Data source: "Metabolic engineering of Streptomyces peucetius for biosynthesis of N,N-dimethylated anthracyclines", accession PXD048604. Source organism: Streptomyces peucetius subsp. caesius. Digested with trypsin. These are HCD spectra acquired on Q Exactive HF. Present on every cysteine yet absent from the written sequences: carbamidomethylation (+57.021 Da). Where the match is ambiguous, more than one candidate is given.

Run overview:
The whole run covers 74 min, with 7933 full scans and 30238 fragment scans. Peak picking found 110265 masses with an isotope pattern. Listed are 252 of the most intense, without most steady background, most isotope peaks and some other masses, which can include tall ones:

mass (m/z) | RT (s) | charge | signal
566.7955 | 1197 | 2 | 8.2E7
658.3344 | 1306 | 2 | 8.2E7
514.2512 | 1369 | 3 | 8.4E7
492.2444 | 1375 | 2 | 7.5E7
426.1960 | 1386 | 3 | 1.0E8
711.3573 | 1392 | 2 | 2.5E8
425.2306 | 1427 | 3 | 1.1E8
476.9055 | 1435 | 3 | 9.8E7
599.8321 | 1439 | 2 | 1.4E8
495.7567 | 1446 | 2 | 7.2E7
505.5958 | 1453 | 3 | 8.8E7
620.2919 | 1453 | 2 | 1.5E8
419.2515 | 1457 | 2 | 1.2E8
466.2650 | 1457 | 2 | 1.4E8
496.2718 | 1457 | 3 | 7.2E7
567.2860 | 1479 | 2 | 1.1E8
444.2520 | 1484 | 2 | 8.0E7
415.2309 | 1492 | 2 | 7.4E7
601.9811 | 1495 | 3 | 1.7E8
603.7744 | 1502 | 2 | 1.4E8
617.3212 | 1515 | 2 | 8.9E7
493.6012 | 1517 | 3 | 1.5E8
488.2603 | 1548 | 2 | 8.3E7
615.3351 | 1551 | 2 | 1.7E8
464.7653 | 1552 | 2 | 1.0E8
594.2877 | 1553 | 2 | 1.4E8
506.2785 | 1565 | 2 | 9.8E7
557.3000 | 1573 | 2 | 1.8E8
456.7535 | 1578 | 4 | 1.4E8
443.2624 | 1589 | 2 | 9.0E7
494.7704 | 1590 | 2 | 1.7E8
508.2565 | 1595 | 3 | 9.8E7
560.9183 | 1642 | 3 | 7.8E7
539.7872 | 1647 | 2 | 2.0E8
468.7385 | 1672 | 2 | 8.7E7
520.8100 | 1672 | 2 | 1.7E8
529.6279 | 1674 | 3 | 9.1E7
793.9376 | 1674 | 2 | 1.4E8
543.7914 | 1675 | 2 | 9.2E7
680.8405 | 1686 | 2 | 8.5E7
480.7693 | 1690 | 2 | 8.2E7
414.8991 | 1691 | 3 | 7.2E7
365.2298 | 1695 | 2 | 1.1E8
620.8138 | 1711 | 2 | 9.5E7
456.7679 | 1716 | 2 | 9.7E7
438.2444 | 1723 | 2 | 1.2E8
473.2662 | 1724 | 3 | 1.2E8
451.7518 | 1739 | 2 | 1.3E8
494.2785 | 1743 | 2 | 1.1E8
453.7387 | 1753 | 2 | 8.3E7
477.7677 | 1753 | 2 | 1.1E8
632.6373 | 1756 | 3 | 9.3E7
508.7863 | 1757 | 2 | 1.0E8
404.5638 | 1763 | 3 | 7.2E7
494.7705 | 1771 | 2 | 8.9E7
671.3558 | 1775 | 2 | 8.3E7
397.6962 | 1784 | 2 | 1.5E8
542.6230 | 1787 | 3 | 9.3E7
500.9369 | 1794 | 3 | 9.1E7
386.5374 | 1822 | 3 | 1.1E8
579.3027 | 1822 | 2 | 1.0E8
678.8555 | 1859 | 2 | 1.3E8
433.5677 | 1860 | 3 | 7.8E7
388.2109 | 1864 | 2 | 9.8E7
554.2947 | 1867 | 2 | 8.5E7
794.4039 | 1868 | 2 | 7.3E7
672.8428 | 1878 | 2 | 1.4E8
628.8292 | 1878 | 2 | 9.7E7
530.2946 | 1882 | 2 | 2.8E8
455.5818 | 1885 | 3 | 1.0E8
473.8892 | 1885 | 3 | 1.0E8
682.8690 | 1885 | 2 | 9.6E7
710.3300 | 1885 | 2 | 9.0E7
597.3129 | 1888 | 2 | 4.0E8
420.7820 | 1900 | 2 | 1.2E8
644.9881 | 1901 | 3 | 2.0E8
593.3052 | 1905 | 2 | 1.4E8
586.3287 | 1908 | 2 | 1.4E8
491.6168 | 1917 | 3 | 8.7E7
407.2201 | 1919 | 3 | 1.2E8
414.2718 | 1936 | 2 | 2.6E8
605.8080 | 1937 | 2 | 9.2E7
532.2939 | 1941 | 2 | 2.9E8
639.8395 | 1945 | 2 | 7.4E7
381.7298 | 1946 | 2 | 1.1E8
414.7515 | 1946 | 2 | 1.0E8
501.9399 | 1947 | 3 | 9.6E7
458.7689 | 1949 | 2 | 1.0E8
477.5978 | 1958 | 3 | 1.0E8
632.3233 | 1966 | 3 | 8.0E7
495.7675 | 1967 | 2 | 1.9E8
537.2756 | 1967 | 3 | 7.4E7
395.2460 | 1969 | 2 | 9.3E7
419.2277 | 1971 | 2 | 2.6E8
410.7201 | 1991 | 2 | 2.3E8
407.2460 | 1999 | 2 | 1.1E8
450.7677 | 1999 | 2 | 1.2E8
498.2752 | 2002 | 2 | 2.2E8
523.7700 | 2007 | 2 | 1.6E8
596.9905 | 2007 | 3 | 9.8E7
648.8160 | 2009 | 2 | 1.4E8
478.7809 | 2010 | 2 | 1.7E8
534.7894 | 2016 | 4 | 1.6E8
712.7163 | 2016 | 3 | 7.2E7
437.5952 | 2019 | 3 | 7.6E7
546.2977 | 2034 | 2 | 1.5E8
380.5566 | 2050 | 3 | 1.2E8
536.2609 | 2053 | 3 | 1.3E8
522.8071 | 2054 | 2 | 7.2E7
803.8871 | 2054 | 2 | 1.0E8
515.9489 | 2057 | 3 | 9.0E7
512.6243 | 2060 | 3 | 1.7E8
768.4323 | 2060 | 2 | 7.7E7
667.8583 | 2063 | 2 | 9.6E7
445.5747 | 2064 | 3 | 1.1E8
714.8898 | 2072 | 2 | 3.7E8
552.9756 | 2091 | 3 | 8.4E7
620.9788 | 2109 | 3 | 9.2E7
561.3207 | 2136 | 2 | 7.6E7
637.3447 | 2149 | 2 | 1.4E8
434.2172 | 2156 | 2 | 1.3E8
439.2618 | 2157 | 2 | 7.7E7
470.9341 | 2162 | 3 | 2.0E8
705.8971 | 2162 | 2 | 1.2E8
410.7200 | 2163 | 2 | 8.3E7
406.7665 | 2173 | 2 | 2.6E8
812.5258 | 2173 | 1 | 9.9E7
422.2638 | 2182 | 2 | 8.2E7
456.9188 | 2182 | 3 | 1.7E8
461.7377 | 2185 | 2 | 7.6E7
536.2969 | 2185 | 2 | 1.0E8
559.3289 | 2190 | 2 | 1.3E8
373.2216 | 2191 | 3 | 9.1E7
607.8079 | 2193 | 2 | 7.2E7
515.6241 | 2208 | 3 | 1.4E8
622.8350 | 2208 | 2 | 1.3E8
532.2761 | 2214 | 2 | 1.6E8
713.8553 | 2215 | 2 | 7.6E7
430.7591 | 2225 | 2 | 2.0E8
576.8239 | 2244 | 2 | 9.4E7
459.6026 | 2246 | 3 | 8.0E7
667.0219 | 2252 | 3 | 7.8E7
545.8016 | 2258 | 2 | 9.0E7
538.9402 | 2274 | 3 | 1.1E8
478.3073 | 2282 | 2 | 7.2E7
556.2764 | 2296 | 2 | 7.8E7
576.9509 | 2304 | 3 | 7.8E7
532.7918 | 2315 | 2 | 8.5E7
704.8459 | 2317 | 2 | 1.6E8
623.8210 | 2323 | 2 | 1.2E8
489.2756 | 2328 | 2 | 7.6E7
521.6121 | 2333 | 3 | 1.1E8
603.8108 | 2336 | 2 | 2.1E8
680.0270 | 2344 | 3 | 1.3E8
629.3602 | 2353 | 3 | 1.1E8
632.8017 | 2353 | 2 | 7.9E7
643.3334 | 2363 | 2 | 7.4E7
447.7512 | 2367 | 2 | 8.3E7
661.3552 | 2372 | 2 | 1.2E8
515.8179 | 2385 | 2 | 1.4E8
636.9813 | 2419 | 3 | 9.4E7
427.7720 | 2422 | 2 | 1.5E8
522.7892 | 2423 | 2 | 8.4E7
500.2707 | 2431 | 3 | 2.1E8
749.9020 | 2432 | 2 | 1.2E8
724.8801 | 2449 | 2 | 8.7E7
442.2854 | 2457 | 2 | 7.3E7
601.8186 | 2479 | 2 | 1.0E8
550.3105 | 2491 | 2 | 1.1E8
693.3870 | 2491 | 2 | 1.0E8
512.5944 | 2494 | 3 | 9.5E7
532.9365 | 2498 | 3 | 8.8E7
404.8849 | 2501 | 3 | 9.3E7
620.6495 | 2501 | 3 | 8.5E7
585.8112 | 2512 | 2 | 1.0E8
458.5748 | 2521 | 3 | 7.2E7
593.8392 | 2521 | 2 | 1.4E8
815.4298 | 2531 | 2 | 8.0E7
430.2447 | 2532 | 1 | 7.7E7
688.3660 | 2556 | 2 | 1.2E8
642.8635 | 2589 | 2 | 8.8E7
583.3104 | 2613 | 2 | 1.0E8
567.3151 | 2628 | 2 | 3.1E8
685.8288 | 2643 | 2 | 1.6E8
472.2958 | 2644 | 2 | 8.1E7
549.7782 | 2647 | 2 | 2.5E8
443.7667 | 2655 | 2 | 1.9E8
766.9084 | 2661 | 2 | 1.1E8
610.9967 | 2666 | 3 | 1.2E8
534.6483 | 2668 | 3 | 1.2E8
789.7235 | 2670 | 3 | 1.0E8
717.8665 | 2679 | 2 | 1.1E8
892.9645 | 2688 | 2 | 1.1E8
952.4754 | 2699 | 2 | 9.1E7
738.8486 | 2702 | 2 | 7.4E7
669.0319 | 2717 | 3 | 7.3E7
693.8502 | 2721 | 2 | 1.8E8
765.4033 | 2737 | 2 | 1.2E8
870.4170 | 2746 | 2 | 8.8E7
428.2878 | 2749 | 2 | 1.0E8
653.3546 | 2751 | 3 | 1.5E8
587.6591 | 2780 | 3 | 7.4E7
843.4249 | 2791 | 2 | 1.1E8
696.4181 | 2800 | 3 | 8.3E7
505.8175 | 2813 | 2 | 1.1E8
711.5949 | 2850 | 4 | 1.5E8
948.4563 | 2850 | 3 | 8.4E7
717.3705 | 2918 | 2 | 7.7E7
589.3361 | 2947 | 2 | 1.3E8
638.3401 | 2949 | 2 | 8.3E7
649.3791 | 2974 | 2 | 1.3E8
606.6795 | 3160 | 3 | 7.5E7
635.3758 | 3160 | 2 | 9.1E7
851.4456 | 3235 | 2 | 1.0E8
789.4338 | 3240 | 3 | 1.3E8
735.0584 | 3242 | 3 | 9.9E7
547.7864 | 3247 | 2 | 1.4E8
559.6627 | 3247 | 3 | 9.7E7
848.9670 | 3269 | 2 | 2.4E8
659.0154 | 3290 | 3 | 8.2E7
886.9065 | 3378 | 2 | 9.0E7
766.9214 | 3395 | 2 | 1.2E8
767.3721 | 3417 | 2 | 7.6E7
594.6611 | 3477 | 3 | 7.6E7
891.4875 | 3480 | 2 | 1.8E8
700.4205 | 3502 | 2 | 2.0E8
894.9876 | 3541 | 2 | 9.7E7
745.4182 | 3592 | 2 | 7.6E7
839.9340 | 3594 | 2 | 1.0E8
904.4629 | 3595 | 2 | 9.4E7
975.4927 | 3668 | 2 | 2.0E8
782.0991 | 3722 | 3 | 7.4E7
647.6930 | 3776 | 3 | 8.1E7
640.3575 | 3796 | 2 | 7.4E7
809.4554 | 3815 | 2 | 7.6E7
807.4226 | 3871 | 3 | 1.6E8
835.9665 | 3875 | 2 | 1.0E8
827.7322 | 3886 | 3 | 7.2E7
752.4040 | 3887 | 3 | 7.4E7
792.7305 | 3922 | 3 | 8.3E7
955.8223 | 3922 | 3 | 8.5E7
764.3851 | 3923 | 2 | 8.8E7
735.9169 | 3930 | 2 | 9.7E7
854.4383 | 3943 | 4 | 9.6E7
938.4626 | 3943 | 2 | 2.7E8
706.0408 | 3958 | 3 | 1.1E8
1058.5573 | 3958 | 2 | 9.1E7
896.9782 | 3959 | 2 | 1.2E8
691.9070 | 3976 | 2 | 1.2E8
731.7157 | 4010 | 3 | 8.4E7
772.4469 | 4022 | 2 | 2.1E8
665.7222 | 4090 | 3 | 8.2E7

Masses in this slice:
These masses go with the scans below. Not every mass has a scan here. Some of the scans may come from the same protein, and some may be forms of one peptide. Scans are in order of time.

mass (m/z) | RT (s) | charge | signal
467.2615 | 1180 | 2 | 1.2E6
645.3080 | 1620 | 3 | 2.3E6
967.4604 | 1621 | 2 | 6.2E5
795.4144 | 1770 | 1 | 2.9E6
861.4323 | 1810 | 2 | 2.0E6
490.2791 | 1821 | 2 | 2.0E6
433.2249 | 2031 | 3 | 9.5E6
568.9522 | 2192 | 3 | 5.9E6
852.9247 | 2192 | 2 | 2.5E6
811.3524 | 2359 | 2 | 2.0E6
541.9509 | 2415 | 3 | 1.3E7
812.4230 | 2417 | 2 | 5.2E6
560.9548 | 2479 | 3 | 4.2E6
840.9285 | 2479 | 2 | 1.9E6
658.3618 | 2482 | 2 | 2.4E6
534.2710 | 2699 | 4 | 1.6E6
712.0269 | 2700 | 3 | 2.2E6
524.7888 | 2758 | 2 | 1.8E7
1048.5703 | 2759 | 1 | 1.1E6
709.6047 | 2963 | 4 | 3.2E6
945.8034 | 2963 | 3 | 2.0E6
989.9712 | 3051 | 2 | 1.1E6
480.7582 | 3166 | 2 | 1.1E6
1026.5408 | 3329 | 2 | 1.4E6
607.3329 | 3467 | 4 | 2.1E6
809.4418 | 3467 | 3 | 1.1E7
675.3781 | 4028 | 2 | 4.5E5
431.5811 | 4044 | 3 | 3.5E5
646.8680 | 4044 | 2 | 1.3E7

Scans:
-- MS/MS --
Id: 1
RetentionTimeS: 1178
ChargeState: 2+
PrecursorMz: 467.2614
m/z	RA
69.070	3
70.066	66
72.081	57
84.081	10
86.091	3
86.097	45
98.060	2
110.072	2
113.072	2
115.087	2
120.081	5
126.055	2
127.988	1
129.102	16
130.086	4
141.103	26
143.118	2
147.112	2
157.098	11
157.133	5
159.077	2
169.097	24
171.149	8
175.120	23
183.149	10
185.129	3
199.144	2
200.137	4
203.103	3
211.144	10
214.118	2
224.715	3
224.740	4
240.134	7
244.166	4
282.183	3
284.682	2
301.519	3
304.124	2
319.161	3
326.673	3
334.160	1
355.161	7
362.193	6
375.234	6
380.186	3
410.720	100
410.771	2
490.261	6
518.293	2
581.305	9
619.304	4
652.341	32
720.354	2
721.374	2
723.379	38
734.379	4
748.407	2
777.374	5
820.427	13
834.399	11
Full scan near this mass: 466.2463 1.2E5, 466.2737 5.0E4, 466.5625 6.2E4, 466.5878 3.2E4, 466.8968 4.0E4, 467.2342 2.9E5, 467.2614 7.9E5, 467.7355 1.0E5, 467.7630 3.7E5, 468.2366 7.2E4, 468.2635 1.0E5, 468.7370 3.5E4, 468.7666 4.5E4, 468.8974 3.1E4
Ion assignments:
175.120  y1 +R
581.305  y4 +DYK
652.341  y5 +A
326.673  y5(2+)
723.379  y6 +A
362.193  y6(2+)
820.427  y7 +P
410.720  y7(2+)
211.144  b2 +IP
282.183  b3 +A
183.149  a2
141.103  PA-CO internal
169.097  PA internal
240.134  PAA internal
355.161  PAAD internal
70.066  imm(P)
84.081  imm(K-NH3)
86.097  imm(L/I)
Best match: IPAADYKR (prob. 98%)
Likely co-fragmented peptide: VGGTEDSIR, charge 2, m/z 467.23; its peaks: b2 157.098, b3 214.118, y3 375.234, y4 490.261, y5 619.304, y6 720.354, y7 777.374, y8 834.399

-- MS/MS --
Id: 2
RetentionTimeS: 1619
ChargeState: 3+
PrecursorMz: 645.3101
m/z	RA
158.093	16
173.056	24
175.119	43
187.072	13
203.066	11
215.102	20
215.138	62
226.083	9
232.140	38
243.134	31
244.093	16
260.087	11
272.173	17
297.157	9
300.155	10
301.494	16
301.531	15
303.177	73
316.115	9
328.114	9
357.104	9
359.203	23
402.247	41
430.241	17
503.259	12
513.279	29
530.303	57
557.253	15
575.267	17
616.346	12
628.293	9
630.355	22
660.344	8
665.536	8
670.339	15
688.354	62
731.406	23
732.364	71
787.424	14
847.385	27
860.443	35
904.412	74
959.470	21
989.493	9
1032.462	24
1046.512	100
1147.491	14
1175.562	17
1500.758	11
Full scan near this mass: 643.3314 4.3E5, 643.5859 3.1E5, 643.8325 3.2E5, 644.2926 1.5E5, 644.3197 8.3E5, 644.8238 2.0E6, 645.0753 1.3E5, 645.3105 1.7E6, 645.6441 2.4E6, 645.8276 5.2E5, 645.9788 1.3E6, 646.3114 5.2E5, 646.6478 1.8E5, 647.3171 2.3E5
Ion assignments:
175.119  y1 +R
232.140  y2 +G
303.177  y3 +A
402.247  y4 +V
530.303  y5 +Q
732.364  y7 +SD
847.385  y8 +D
904.412  y9 +G
1032.462  y11 +GA
1147.491  y12 +D
575.267  b5
688.354  b6 +I
787.424  b7 +V
959.470  b9 +DG
158.093  y1-NH3
513.279  y5-NH3
557.253  b5-H2O
670.339  b6-H2O
173.056  DG internal
203.066  DS internal
215.102  VD internal
215.138  TI internal
244.093  DQ internal
260.087  GDS internal
Best match: KDETTIVDGAGDSDQVAGR (prob. 99%)

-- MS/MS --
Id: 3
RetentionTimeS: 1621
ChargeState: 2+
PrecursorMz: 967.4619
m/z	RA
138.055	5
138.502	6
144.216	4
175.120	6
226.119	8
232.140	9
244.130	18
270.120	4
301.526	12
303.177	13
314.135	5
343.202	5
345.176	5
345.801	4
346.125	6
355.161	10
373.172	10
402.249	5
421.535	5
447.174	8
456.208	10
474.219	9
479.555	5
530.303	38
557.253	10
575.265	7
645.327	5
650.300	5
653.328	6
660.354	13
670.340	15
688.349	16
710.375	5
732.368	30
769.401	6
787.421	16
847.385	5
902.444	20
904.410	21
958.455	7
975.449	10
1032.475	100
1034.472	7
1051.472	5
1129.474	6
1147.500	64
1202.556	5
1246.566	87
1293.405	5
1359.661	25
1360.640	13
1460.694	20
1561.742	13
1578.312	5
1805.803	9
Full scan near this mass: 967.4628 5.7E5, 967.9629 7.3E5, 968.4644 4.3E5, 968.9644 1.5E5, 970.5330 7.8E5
The same neutral mass as scan 2, at another charge and at about the same time. Shared peaks include that scan's y3, y4, y5, y7, y8, y9, y11 and y12.
Ion assignments:
175.120  y1 +R
232.140  y2 +G
303.177  y3 +A
402.249  y4 +V
530.303  y5 +Q
645.327  y6 +D
732.368  y7 +S
847.385  y8 +D
904.410  y9 +G
975.449  y10 +A
1032.475  y11 +G
1147.500  y12 +D
1246.566  y13 +V
1359.661  y14 +I
1460.694  y15 +T
1561.742  y16 +T
1805.803  y18 +DE
244.130  b2 +KD
373.172  b3 +E
474.219  b4 +T
575.265  b5 +T
688.349  b6 +I
787.421  b7 +V
902.444  b8 +D
1202.556  b12
1129.474  y12-H2O
226.119  b2-H2O
355.161  b3-H2O
456.208  b4-H2O
557.253  b5-H2O
670.340  b6-H2O
769.401  b7-H2O
345.176  a3
660.354  a6
958.455  precursor-H2O(2+)
346.125  DET internal
447.174  DETT internal
Best match: KDETTIVDGAGDSDQVAGR (prob. 99%)

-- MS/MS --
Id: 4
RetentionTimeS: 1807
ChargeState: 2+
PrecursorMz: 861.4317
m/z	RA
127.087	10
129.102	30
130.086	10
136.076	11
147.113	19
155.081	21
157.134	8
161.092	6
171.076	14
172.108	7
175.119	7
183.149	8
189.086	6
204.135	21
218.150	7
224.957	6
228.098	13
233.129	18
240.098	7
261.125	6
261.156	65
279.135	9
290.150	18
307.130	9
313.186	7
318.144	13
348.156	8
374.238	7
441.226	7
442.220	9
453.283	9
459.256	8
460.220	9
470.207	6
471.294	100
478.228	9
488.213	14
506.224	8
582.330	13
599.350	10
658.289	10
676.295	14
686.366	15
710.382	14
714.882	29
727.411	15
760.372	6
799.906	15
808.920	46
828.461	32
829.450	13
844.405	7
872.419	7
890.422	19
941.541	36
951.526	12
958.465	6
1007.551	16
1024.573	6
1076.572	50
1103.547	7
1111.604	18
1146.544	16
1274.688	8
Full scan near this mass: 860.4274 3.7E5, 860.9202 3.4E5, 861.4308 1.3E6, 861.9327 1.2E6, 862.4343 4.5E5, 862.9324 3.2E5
Ion assignments:
147.113  y1 +K
218.150  y2 +A
1103.547  y10
313.186  b3 +ALQ
460.220  b4 +M[+15.9949]
129.102  y1-H2O
130.086  y1-NH3
442.220  b4-H2O
157.134  a2
Best match: ALQM[+15.9949]GTSHELGTNFAK selected as M+1 (prob. 55%) or another sequence or form (prob. 45%)
Protein: Proline--tRNA ligase (proS, A0ABY6ICD6), if the peptide is right

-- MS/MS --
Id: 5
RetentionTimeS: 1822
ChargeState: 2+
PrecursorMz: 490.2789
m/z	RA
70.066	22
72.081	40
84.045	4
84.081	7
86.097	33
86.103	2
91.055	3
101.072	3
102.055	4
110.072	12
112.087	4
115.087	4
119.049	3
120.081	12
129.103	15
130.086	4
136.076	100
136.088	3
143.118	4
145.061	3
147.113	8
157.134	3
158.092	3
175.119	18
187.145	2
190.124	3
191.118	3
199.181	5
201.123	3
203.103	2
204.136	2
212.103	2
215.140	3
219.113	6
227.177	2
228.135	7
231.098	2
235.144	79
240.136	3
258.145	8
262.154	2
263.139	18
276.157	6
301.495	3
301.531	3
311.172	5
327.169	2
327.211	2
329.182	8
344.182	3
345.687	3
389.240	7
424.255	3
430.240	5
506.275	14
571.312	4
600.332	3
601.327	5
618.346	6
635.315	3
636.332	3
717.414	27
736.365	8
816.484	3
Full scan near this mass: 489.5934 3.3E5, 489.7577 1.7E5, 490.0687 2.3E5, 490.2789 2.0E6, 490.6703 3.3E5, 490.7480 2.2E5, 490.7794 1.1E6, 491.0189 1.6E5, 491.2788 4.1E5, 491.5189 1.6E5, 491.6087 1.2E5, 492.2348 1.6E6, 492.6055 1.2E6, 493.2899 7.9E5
Ion assignments:
147.113  y1 +K
276.157  y2 +E
389.240  y3 +L
618.346  y5 +QT
717.414  y6 +V
816.484  y7 +V
263.139  b2 +YV
129.103  y1-H2O
130.086  y1-NH3
258.145  y2-H2O
600.332  y5-H2O
235.144  a2
187.145  TL-CO internal
215.140  TL internal
228.135  VQ internal
311.172  VQT-H2O internal
329.182  VQT internal
344.182  TLE internal
72.081  imm(V)
84.045  imm(E-H2O)
84.081  imm(K-NH3)
86.097  imm(L/I)
101.072  imm(Q)
102.055  imm(E)
136.076  imm(Y)
Best match: YVVQTLEK (prob. 99%)
Protein: 4-hydroxy-3-methylbut-2-enyl diphosphate reductase (ispH, A0ABY6IAZ0)

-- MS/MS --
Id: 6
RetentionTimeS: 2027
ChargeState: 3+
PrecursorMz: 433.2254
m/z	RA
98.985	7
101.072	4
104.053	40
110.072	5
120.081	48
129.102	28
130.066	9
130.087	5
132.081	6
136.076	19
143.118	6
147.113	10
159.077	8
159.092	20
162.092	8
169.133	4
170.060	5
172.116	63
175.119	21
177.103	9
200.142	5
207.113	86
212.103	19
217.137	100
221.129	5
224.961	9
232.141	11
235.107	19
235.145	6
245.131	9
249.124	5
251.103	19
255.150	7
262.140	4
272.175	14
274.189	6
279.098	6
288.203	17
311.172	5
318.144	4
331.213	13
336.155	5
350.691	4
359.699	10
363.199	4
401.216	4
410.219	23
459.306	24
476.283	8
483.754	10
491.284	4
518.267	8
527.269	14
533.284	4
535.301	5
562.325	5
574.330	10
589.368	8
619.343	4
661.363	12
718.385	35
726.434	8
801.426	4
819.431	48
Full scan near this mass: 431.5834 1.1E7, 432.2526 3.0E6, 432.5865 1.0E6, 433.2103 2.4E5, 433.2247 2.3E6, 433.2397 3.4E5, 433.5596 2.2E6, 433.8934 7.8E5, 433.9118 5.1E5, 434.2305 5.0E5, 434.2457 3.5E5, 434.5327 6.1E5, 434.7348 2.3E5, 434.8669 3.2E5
Ion assignments:
175.119  y1 +R
232.141  y2 +G
331.213  y3 +V
459.306  y4 +K
574.330  y5 +D
661.363  y6 +S
718.385  y7 +G
359.699  y7(2+)
819.431  y8 +T
410.219  y8(2+)
483.754  y9(2+) +F
527.269  y10(2+) +S
245.131  b2 +MI
350.691  y7-H2O(2+)
801.426  y8-H2O
401.216  y8-H2O(2+)
518.267  y10-H2O(2+)
217.137  a2
159.077  TG internal
207.113  SF-CO internal
221.129  FT-CO internal
235.107  SF internal
249.124  FT internal
318.144  SFT-H2O internal
336.155  SFT internal
104.053  imm(M)
120.081  imm(F)
Best match: MISFTGSDKVGR (prob. 99%)

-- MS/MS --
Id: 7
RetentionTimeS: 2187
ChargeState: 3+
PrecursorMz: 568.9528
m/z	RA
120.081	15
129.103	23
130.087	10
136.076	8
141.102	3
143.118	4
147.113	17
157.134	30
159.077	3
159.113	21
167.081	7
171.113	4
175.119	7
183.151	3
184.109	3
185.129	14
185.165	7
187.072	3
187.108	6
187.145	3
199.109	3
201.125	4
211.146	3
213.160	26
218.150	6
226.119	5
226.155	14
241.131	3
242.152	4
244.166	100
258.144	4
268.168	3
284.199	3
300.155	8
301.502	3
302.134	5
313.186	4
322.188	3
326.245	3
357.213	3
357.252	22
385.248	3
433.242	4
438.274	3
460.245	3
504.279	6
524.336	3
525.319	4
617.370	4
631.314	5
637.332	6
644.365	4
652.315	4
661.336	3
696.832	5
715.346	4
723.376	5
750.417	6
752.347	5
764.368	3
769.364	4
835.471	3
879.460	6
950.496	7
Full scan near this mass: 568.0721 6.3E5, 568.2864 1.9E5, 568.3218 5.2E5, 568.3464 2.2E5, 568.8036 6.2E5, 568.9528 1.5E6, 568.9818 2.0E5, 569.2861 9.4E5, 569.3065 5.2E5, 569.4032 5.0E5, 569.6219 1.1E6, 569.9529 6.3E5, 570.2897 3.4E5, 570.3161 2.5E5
Ion assignments:
147.113  y1 +K
218.150  y2 +A
637.332  y6
750.417  y7 +L
879.460  y8 +E
631.314  y12(2+)
696.832  y13(2+) +M
185.129  b2 +AL
313.186  b3 +Q
129.103  y1-H2O
130.087  y1-NH3
201.125  y2-NH3
752.347  y14-NH3(2+)
157.134  a2
300.155  ELG internal
120.081  imm(F)
Best match: ALQMGTSHELGTNFAK (prob. 99%)
Protein: Proline--tRNA ligase (proS, A0ABY6ICD6)

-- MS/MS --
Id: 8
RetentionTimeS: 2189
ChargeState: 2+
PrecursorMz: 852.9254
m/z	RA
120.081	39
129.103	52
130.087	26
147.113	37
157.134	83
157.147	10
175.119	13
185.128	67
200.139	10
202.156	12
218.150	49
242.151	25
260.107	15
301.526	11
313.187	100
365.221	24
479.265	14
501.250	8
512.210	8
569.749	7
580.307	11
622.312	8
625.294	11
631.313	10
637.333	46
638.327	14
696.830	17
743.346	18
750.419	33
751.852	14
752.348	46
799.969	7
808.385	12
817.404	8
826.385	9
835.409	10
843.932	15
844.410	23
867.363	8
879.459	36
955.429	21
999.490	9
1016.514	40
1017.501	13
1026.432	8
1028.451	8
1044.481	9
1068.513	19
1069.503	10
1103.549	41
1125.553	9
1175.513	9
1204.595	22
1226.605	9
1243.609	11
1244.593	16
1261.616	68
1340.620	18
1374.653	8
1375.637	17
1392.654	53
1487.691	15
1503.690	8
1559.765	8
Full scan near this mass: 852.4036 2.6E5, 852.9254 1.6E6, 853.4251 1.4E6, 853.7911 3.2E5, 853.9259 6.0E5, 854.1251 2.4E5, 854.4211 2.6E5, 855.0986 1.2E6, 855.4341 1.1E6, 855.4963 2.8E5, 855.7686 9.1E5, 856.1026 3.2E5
Same neutral mass as scan 7, at another charge and at about the same time. The peaks in common include scan 7's b3, y1, y2, y6, y7, y8, y12(2+) and y13(2+).
Ion assignments:
147.113  y1 +K
218.150  y2 +A
365.221  y3 +F
479.265  y4 +N
580.307  y5 +T
637.333  y6 +G
750.419  y7 +L
879.459  y8 +E
1016.514  y9 +H
1103.549  y10 +S
1204.595  y11 +T
1261.616  y12 +G
631.313  y12(2+)
1392.654  y13 +M
696.830  y13(2+)
817.404  y15(2+) +LQ
185.128  b2 +AL
313.187  b3 +Q
501.250  b5 +MG
826.385  b8 +TSH
955.429  b9 +E
1068.513  b10 +L
1125.553  b11 +G
1340.620  b13 +TN
1487.691  b14 +F
129.103  y1-H2O
130.087  y1-NH3
200.139  y2-H2O
999.490  y9-NH3
1243.609  y12-H2O
1244.593  y12-NH3
622.312  y12-H2O(2+)
1374.653  y13-H2O
1375.637  y13-NH3
1503.690  y14-NH3
751.852  y14-H2O(2+)
752.348  y14-NH3(2+)
808.385  b8-H2O
157.134  a2
844.410  precursor-NH3(2+)
242.151  LQ internal
260.107  QM internal
120.081  imm(F)
Best match: ALQMGTSHELGTNFAK (prob. 99%)
Protein: Proline--tRNA ligase (proS, A0ABY6ICD6)

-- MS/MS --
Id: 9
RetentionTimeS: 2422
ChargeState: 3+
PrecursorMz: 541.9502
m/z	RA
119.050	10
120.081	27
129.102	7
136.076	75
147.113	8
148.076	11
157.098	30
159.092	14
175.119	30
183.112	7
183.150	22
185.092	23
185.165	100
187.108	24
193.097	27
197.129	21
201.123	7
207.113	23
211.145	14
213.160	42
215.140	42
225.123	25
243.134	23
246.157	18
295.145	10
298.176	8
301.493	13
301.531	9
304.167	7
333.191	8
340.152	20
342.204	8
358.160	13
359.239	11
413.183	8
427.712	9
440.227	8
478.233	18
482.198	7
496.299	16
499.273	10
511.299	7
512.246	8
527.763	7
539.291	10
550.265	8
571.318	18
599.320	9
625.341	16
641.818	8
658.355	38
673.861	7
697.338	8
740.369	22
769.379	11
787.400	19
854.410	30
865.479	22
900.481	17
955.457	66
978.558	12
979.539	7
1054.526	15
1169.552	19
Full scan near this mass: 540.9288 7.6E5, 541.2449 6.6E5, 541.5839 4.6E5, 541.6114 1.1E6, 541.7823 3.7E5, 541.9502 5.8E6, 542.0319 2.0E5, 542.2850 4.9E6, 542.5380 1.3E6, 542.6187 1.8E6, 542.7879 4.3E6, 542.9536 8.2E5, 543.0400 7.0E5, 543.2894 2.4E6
Ion assignments:
175.119  y1 +R
246.157  y2 +A
359.239  y3 +L
496.299  y4 +H
625.341  y5 +E
740.369  y6 +D
854.410  y7 +N
427.712  y7(2+)
955.457  y8 +T
478.233  y8(2+)
1054.526  y9 +V
527.763  y9(2+)
1169.552  y10 +D
641.818  y11(2+) +L
213.160  b2 +VI
342.204  b3 +E
304.167  y5-H2O(2+)
697.338  y12-H2O(2+)
185.165  a2
340.152  ELD-H2O internal
358.160  ELD internal
Best match: VIELDVTNDEHLAR (prob. 99%)
Protein: Enoyl-[acyl-carrier-protein] reductase [NADH] (fabI, A0ABY6I3I3)

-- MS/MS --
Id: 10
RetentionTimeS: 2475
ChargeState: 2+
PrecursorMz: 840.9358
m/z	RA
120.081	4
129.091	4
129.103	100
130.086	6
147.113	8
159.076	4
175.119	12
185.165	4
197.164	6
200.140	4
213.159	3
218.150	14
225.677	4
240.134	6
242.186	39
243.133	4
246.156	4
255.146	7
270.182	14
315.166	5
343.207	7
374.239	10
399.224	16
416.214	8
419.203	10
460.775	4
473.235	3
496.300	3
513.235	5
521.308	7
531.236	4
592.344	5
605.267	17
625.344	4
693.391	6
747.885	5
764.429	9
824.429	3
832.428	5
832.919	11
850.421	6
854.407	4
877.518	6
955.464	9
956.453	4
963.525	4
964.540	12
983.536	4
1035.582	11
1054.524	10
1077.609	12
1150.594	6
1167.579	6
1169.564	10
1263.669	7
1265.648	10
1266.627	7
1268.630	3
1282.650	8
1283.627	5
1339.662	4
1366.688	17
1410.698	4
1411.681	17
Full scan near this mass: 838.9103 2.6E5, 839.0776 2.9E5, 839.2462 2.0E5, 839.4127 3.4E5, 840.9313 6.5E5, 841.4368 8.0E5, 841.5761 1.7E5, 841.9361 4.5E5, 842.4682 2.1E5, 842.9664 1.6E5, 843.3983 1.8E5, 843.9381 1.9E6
Ion assignments:
147.113  y1 +K
218.150  y2 +A
374.239  y4 +GV
521.308  y5 +F
592.344  y6 +A
693.391  y7 +T
764.429  y8 +A
877.518  y9 +L
964.540  y10 +S
1035.582  y11 +A
1265.648  y13 +DD
1366.688  y14 +T
747.885  y15(2+) +K
315.166  b3 +GEK
416.214  b4 +T
531.236  b5 +D
129.103  y1-H2O
130.086  y1-NH3
200.140  y2-H2O
513.235  b5-H2O
159.076  a2
120.081  imm(F)
Best match: GEKTDDASLATAFGVAK (prob. 90%)

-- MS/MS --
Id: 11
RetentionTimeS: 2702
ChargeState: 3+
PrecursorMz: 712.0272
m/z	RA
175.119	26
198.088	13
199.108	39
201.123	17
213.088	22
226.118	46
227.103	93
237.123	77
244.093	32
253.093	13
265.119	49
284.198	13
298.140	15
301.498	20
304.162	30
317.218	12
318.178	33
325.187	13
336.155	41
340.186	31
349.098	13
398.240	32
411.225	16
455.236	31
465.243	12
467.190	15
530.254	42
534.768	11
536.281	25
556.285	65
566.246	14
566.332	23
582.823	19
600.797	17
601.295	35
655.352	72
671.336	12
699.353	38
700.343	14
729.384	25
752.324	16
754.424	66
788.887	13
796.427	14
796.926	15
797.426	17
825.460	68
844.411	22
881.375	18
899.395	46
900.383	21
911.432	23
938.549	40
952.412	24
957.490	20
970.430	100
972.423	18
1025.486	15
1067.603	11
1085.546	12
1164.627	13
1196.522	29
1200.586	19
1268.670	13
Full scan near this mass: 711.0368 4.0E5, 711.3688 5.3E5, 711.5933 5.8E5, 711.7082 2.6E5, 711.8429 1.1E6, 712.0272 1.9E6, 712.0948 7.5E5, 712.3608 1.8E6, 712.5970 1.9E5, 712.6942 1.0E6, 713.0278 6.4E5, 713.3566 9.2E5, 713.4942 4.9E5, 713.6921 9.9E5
Ion assignments:
318.178  y4
455.236  y5 +H
556.285  y6 +T
655.352  y7 +V
754.424  y8 +V
825.460  y9 +A
938.549  y10 +L
582.823  y12(2+) +PE
467.190  b4
752.324  b7 +VEG
899.395  b8 +F
970.430  b9 +A
1196.522  b11 +PE
881.375  b8-H2O
952.412  b9-H2O
284.198  LAV internal
298.140  APE internal
340.186  PEL internal
411.225  APEL internal
Best match: EAEHVEGFAPELAVVTHGGGK (prob. 99%)
Protein: Proline--tRNA ligase (proS, A0ABY6ICD6)

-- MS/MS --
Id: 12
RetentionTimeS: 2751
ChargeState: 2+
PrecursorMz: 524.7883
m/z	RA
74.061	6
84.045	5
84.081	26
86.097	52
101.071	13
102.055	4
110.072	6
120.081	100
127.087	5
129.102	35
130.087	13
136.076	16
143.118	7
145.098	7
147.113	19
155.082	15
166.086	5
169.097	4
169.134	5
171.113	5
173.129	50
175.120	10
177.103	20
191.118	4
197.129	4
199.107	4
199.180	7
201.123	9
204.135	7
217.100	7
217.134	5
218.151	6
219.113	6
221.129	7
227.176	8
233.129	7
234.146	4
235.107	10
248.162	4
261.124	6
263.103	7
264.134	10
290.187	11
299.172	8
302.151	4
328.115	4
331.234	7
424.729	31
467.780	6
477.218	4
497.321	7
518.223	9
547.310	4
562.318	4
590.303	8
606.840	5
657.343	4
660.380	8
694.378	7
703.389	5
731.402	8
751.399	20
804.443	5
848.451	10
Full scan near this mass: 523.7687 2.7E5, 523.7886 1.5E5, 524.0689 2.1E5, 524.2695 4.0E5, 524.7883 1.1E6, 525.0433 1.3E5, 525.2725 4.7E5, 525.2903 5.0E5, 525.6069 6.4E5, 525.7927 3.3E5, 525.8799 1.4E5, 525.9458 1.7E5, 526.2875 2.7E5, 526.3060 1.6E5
Ion assignments:
147.113  y1 +K
218.151  y2 +A
331.234  y3 +L
547.310  y5 +TD
694.378  y6 +F
751.399  y7 +G
848.451  y8 +P
424.729  y8(2+)
201.123  b2 +SI
129.102  y1-H2O
130.087  y1-NH3
173.129  a2
127.087  PG-CO internal
155.082  PG internal
302.151  PGF internal
518.223  PGFTD internal
74.061  imm(T)
84.081  imm(K-NH3)
86.097  imm(L/I)
120.081  imm(F)
Best match: SIPGFTDLAK (prob. 99%)
Protein: Enoyl-[acyl-carrier-protein] reductase [NADH] (fabI, A0ABY6I3I3)

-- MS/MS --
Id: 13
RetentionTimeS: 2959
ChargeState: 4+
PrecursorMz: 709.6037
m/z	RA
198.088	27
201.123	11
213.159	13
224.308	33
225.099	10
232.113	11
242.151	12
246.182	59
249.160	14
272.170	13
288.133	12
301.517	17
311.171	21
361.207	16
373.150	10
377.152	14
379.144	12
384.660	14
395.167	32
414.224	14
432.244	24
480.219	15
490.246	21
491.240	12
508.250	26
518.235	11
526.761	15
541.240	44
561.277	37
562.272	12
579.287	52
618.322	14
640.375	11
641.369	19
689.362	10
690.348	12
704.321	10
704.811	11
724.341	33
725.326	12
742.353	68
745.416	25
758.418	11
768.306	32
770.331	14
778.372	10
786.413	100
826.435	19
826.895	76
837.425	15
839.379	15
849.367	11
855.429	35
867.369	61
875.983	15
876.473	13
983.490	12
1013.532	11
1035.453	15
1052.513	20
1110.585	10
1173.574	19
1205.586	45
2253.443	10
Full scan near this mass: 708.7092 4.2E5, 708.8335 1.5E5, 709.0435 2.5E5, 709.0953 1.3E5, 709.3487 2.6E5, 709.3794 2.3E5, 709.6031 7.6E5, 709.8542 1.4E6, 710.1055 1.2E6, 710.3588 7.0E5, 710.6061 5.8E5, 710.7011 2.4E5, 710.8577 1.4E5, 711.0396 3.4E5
Ion assignments:
246.182  y2 +VK
361.207  y3 +D
432.244  y4 +A
618.322  y5 +W
689.362  y6 +A
786.413  y7 +P
1013.532  y9 +QV
1173.574  y10 +C
490.246  y13(3+) +ASH
778.372  y14(2+) +S
826.895  y15(2+) +P
395.167  b3 +EQH
198.088  b3(2+)
508.250  b4 +L
579.287  b5 +A
742.353  b6 +Y
855.429  b7 +I
983.490  b8 +Q
377.152  b3-H2O
561.277  b5-H2O
724.341  b6-H2O
725.326  b6-NH3
837.425  b7-H2O
1052.513  b9-H2O
526.761  b9-H2O(2+)
201.123  SL internal
225.099  SH internal
242.151  IQ internal
373.150  WAD internal
480.219  PSASH internal
541.240  PAWAD internal
Best match: EQHLAYIQSLPSASHCQVPAWADVK (prob. 99%)

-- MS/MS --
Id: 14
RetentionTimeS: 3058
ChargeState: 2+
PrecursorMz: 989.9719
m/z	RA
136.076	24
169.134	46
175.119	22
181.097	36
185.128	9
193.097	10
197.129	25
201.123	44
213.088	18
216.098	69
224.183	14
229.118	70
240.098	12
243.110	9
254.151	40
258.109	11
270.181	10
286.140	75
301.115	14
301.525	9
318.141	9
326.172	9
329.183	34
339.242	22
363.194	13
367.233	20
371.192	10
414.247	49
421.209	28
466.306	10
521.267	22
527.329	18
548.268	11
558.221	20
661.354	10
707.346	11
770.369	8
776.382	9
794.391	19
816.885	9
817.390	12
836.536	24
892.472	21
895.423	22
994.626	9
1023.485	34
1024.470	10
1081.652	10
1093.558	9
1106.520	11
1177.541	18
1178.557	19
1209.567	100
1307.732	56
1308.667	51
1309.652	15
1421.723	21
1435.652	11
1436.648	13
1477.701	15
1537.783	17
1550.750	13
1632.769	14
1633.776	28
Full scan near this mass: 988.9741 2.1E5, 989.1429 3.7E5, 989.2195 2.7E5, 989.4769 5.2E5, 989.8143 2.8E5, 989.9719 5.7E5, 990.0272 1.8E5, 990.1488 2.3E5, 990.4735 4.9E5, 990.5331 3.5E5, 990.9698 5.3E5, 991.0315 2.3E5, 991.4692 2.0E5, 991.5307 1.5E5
Ion assignments:
175.119  y1 +R
363.194  y3 +ST
521.267  y5 +GT
707.346  y6 +W
794.391  y7 +S
895.423  y8 +T
1023.485  y9 +Q
1209.567  y10 +W
1421.723  y12 +LV
1550.750  y13 +E
301.115  b3 +DGQ
558.221  b5 +QE
770.369  b7 +LV
776.382  y7-H2O
371.192  QEL internal
Best match: DGQQELVWQTSWGTSTR (prob. 99%)
Protein: Proline--tRNA ligase (proS, A0ABY6ICD6)
Likely co-fragmented peptide: SQIIDDPESGTPLVIPAAR, charge 2, m/z 990.03; its peaks: b2 216.098, b3 329.183, y4 414.247, y5 527.329, y8 836.536, y13 1307.732, y15 1537.783

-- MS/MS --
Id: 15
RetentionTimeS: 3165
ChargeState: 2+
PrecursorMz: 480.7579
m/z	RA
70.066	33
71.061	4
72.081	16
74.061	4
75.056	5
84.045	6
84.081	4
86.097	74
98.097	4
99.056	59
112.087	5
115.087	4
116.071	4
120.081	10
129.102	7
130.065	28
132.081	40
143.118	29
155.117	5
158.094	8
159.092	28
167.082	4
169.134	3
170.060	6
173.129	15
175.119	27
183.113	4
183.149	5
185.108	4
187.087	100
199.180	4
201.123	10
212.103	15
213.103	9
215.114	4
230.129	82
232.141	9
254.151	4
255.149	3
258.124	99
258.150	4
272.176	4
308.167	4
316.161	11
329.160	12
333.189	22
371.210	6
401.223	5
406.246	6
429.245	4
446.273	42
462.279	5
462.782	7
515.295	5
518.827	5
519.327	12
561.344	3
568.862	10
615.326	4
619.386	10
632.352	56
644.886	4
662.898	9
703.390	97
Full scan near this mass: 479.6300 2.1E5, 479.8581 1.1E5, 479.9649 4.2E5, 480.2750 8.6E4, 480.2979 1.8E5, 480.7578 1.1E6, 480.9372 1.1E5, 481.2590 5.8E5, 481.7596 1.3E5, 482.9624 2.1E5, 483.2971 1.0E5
Ion assignments:
175.119  y1 +R
232.141  y2 +G
333.189  y3 +T
446.273  y4 +L
632.352  y5 +W
703.390  y6 +A
258.124  b2 +AW
329.160  b3 +A
158.094  y1-NH3
215.114  y2-NH3
316.161  y3-NH3
429.245  y4-NH3
615.326  y5-NH3
308.167  y5-NH3(2+)
230.129  a2
371.210  AWL internal
74.061  imm(T)
86.097  imm(L/I)
112.087  imm(R-NH3)
159.092  imm(W)
Best match: AWAWLTGR (prob. 99%)

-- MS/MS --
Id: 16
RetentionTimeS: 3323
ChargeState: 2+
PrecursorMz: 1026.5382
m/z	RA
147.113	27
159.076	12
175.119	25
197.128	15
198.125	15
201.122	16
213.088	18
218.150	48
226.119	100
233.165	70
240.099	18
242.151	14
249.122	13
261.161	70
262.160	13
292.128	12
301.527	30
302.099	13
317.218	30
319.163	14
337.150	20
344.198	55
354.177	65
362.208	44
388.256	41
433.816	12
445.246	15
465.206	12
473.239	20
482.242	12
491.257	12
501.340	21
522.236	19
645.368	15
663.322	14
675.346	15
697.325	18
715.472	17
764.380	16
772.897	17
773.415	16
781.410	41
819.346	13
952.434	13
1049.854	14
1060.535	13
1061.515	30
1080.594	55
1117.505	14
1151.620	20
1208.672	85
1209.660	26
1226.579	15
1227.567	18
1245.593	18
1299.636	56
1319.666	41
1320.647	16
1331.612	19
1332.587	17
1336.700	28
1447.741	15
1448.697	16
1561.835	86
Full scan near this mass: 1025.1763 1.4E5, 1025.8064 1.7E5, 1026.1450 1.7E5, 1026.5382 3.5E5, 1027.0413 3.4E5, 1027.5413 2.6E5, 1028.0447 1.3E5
Ion assignments:
147.113  y1 +K
218.150  y2 +A
317.218  y3 +V
388.256  y4 +A
501.340  y5 +L
715.472  y7 +TL
1080.594  y10 +SYD
1151.620  y11 +A
1336.700  y13 +QG
1561.835  y15 +PQ
781.410  y15(2+)
261.161  b2 +IF
362.208  b3 +T
491.257  b4 +E
201.122  y2-NH3
1447.741  y14-NH3
772.897  y15-NH3(2+)
344.198  b3-H2O
473.239  b4-H2O
233.165  a2
159.076  AS internal
198.125  PQ-CO internal
226.119  PQ internal
242.151  AVA internal
249.122  FT internal
354.177  PQQ internal
Best match: IFTEPQQGASYDTLLAVAK (prob. 99%)

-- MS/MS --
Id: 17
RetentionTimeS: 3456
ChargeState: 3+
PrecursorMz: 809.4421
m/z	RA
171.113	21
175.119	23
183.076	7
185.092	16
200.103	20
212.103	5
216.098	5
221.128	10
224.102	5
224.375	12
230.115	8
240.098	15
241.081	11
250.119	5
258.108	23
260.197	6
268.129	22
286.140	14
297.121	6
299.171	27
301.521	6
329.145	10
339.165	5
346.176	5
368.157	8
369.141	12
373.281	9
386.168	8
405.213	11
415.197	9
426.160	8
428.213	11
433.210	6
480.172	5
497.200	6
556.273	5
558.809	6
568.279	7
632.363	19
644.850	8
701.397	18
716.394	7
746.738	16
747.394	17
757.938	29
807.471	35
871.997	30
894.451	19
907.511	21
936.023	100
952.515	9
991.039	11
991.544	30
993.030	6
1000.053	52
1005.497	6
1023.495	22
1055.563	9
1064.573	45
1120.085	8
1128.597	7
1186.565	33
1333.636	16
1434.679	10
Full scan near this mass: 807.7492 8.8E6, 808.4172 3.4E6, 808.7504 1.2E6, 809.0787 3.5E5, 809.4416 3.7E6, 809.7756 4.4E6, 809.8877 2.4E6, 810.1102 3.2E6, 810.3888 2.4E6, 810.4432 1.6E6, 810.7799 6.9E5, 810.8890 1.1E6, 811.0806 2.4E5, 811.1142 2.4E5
Ion assignments:
175.119  y1 +R
405.213  y3 +TE
716.394  y6 +PTL
558.809  y9(2+) +FPR
644.850  y11(2+) +TA
701.397  y12(2+) +L
757.938  y13(2+) +I
807.471  y14(2+) +V
871.997  y15(2+) +E
907.511  y16(2+) +A
936.023  y17(2+) +G
1000.053  y18(2+) +Q
1064.573  y19(2+) +E
1128.597  y20(2+) +Q
171.113  b2 +VA
299.171  b3 +Q
428.213  b4 +E
556.273  b5 +Q
952.515  y8-NH3
991.039  y18-H2O(2+)
991.544  y18-NH3(2+)
1055.563  y19-H2O(2+)
1120.085  y20-NH3(2+)
200.103  AQ internal
230.115  QE-CO internal
240.098  QE-H2O internal
258.108  QE internal
329.145  AQE internal
368.157  QEQ-H2O internal
386.168  QEQ internal
Best match: VAQEQGAEVILTAFPRPTLTER (prob. 99%)
Protein: Enoyl-[acyl-carrier-protein] reductase [NADH] (fabI, A0ABY6I3I3)

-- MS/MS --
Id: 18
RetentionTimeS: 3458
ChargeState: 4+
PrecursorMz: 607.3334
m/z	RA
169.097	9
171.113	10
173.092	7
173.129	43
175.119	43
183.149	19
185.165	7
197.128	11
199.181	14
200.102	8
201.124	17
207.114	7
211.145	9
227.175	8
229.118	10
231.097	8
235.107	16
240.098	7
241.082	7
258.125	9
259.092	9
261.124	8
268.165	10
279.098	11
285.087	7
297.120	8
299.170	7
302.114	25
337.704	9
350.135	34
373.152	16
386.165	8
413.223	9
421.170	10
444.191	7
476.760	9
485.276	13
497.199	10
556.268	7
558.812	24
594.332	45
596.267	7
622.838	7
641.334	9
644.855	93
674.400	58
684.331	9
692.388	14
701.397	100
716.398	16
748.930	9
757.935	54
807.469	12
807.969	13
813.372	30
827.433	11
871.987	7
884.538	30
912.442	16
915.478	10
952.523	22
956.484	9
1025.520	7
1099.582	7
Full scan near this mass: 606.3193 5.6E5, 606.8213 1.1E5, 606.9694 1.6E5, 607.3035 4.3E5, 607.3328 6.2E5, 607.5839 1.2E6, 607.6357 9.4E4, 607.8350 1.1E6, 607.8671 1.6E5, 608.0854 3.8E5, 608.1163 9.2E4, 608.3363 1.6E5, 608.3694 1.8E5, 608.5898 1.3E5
The same neutral mass as scan 17, in a different charge state and at about the same time. The peaks in common include that scan's y1, y6, y9(2+), y11(2+), y12(2+), y13(2+), y14(2+) and y15(2+).
Ion assignments:
175.119  y1 +R
716.398  y6
485.276  y8(2+) +PR
558.812  y9(2+) +F
594.332  y10(2+) +A
644.855  y11(2+) +T
701.397  y12(2+) +L
757.935  y13(2+) +I
807.469  y14(2+) +V
871.987  y15(2+) +E
171.113  b2 +VA
299.170  b3 +Q
556.268  b5 +EQ
684.331  b7 +GA
813.372  b8 +E
912.442  b9 +V
1025.520  b10 +I
952.523  y8-NH3
476.760  y8-NH3(2+)
1099.582  y9-NH3
692.388  y12-H2O(2+)
748.930  y13-H2O(2+)
596.267  b6-NH3
173.092  TA internal
199.181  IL-CO internal
200.102  AQ internal
227.175  IL internal
229.118  EV internal
231.097  TE internal
386.165  QEQ internal
807.969  y14(2+) 13C
Best match: VAQEQGAEVILTAFPRPTLTER (prob. 99%)
Protein: Enoyl-[acyl-carrier-protein] reductase [NADH] (fabI, A0ABY6I3I3)
Likely co-fragmented peptide: TVTDIDAFESVLDHTR, charge 3, m/z 606.97; its peaks: b2 201.124, y3 413.223, y5 641.334, y7 827.433, y8 956.484

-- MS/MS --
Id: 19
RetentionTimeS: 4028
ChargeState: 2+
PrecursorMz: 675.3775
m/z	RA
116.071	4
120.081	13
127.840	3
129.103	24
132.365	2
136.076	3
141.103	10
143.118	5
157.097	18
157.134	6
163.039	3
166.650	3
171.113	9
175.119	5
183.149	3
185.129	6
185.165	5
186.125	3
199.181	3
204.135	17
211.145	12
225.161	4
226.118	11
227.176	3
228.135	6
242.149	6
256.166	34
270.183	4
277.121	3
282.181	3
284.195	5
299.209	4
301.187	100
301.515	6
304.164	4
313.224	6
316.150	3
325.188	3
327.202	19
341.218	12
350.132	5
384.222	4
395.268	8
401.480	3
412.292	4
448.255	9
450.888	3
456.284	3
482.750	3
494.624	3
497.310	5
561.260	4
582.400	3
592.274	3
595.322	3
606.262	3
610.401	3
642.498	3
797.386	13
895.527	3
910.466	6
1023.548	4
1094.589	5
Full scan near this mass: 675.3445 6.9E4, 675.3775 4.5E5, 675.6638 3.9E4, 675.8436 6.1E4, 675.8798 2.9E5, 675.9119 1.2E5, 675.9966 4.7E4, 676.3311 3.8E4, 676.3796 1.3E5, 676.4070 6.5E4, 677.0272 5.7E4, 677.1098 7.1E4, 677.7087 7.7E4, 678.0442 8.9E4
Ion assignments: -
Best match: no reliable match

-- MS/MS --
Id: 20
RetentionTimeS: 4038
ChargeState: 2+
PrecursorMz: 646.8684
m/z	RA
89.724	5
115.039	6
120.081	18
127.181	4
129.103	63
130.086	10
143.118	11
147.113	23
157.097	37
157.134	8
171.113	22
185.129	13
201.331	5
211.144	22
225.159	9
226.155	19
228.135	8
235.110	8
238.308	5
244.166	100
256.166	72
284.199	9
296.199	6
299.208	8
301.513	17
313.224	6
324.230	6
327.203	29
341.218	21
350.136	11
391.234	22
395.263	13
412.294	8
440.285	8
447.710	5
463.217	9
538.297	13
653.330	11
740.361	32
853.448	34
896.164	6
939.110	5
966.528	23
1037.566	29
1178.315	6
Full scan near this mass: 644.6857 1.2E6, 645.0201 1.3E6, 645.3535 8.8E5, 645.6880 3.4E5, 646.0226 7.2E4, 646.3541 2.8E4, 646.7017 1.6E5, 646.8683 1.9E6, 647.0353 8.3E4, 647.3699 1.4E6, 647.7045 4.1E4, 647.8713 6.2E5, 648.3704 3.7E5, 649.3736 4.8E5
Ion assignments:
147.113  y1 +K
244.166  y2 +P
391.234  y3 +F
538.297  y4 +F
653.330  y5 +D
740.361  y6 +S
853.448  y7 +L
966.528  y8 +L
1037.566  y9 +A
157.097  b2 +GV
256.166  b3 +V
327.203  b4 +A
440.285  b5 +L
130.086  y1-NH3
226.155  y2-H2O
129.103  a2
299.208  a4
412.294  a5
143.118  VA-CO internal
157.134  AL-CO internal
171.113  VA internal
185.129  AL internal
284.199  VAL internal
350.136  SDF internal
463.217  LSDF internal
120.081  imm(F)
Best match: GVVALLSDFFPK (prob. 99%)
Protein: Enoyl-[acyl-carrier-protein] reductase [NADH] (fabI, A0ABY6I3I3)

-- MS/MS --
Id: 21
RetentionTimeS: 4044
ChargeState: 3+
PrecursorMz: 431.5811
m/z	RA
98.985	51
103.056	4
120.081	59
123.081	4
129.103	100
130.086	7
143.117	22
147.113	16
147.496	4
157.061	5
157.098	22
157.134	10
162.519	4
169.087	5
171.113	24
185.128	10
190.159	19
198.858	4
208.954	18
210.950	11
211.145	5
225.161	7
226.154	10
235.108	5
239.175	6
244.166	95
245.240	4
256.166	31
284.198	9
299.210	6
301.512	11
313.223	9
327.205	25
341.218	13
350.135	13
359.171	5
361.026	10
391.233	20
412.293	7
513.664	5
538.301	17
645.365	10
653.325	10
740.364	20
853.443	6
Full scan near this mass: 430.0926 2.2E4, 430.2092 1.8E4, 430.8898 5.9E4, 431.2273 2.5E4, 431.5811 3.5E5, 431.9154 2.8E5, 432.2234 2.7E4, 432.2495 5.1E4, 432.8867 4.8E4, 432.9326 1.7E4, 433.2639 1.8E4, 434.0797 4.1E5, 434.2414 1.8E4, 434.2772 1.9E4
Same neutral mass as scan 20, at another charge and at about the same time. Recurring here: that scan's b4, y1, y2, y3, y4, y5, y6 and y7.
Ion assignments:
147.113  y1 +K
244.166  y2 +P
391.233  y3 +F
538.301  y4 +F
653.325  y5 +D
740.364  y6 +S
853.443  y7 +L
157.098  b2 +GV
256.166  b3 +V
327.205  b4 +A
130.086  y1-NH3
226.154  y2-H2O
129.103  a2
299.210  a4
143.117  VA-CO internal
157.134  AL-CO internal
171.113  VA internal
185.128  AL internal
284.198  VAL internal
350.135  SDF internal
120.081  imm(F)
Best match: GVVALLSDFFPK (prob. 99%)
Protein: Enoyl-[acyl-carrier-protein] reductase [NADH] (fabI, A0ABY6I3I3)

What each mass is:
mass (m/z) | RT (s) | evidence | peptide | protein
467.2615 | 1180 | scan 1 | IPAADYKR | -
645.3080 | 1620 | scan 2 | KDETTIVDGAGDSDQVAGR | -
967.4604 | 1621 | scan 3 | KDETTIVDGAGDSDQVAGR | -
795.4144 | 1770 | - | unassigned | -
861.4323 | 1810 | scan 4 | ALQM[+15.9949]GTSHELGTNFAK selected as M+1 (uncertain) | proS, if the peptide is right
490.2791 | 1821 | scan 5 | YVVQTLEK | ispH
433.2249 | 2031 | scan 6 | MISFTGSDKVGR | -
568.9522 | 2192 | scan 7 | ALQMGTSHELGTNFAK | proS
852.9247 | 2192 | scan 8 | ALQMGTSHELGTNFAK | proS
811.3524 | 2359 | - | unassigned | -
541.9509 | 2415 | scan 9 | VIELDVTNDEHLAR | fabI
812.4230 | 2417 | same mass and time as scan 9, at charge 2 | VIELDVTNDEHLAR | fabI
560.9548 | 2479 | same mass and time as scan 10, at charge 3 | GEKTDDASLATAFGVAK | -
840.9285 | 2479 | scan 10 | GEKTDDASLATAFGVAK | -
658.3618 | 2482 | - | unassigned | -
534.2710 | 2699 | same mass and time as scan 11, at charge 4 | EAEHVEGFAPELAVVTHGGGK | proS
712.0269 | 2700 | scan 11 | EAEHVEGFAPELAVVTHGGGK | proS
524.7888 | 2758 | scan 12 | SIPGFTDLAK | fabI
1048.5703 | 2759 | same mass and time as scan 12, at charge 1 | SIPGFTDLAK | fabI
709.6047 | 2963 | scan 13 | EQHLAYIQSLPSASHCQVPAWADVK | -
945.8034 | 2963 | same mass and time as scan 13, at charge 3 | EQHLAYIQSLPSASHCQVPAWADVK | -
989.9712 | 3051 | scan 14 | DGQQELVWQTSWGTSTR | proS
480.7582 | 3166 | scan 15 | AWAWLTGR | -
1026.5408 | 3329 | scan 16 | IFTEPQQGASYDTLLAVAK | -
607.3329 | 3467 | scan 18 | VAQEQGAEVILTAFPRPTLTER | fabI
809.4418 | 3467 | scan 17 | VAQEQGAEVILTAFPRPTLTER | fabI
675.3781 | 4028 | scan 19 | unassigned | -
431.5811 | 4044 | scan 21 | GVVALLSDFFPK | fabI
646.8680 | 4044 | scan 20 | GVVALLSDFFPK | fabI

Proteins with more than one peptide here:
- Scans 7, 8, 11 and 14: 3 peptides of Proline--tRNA ligase (proS, A0ABY6ICD6). These scans cover residues 80-100, 224-239 and 249-265 of its 470 residues. Scan 4 may belong here too.
- Scans 9, 12, 17, 18, 20 and 21: 4 peptides of Enoyl-[acyl-carrier-protein] reductase [NADH] (fabI, A0ABY6I3I3). These scans cover residues 28-49, 60-73, 197-206 and 227-238 of its 255 residues.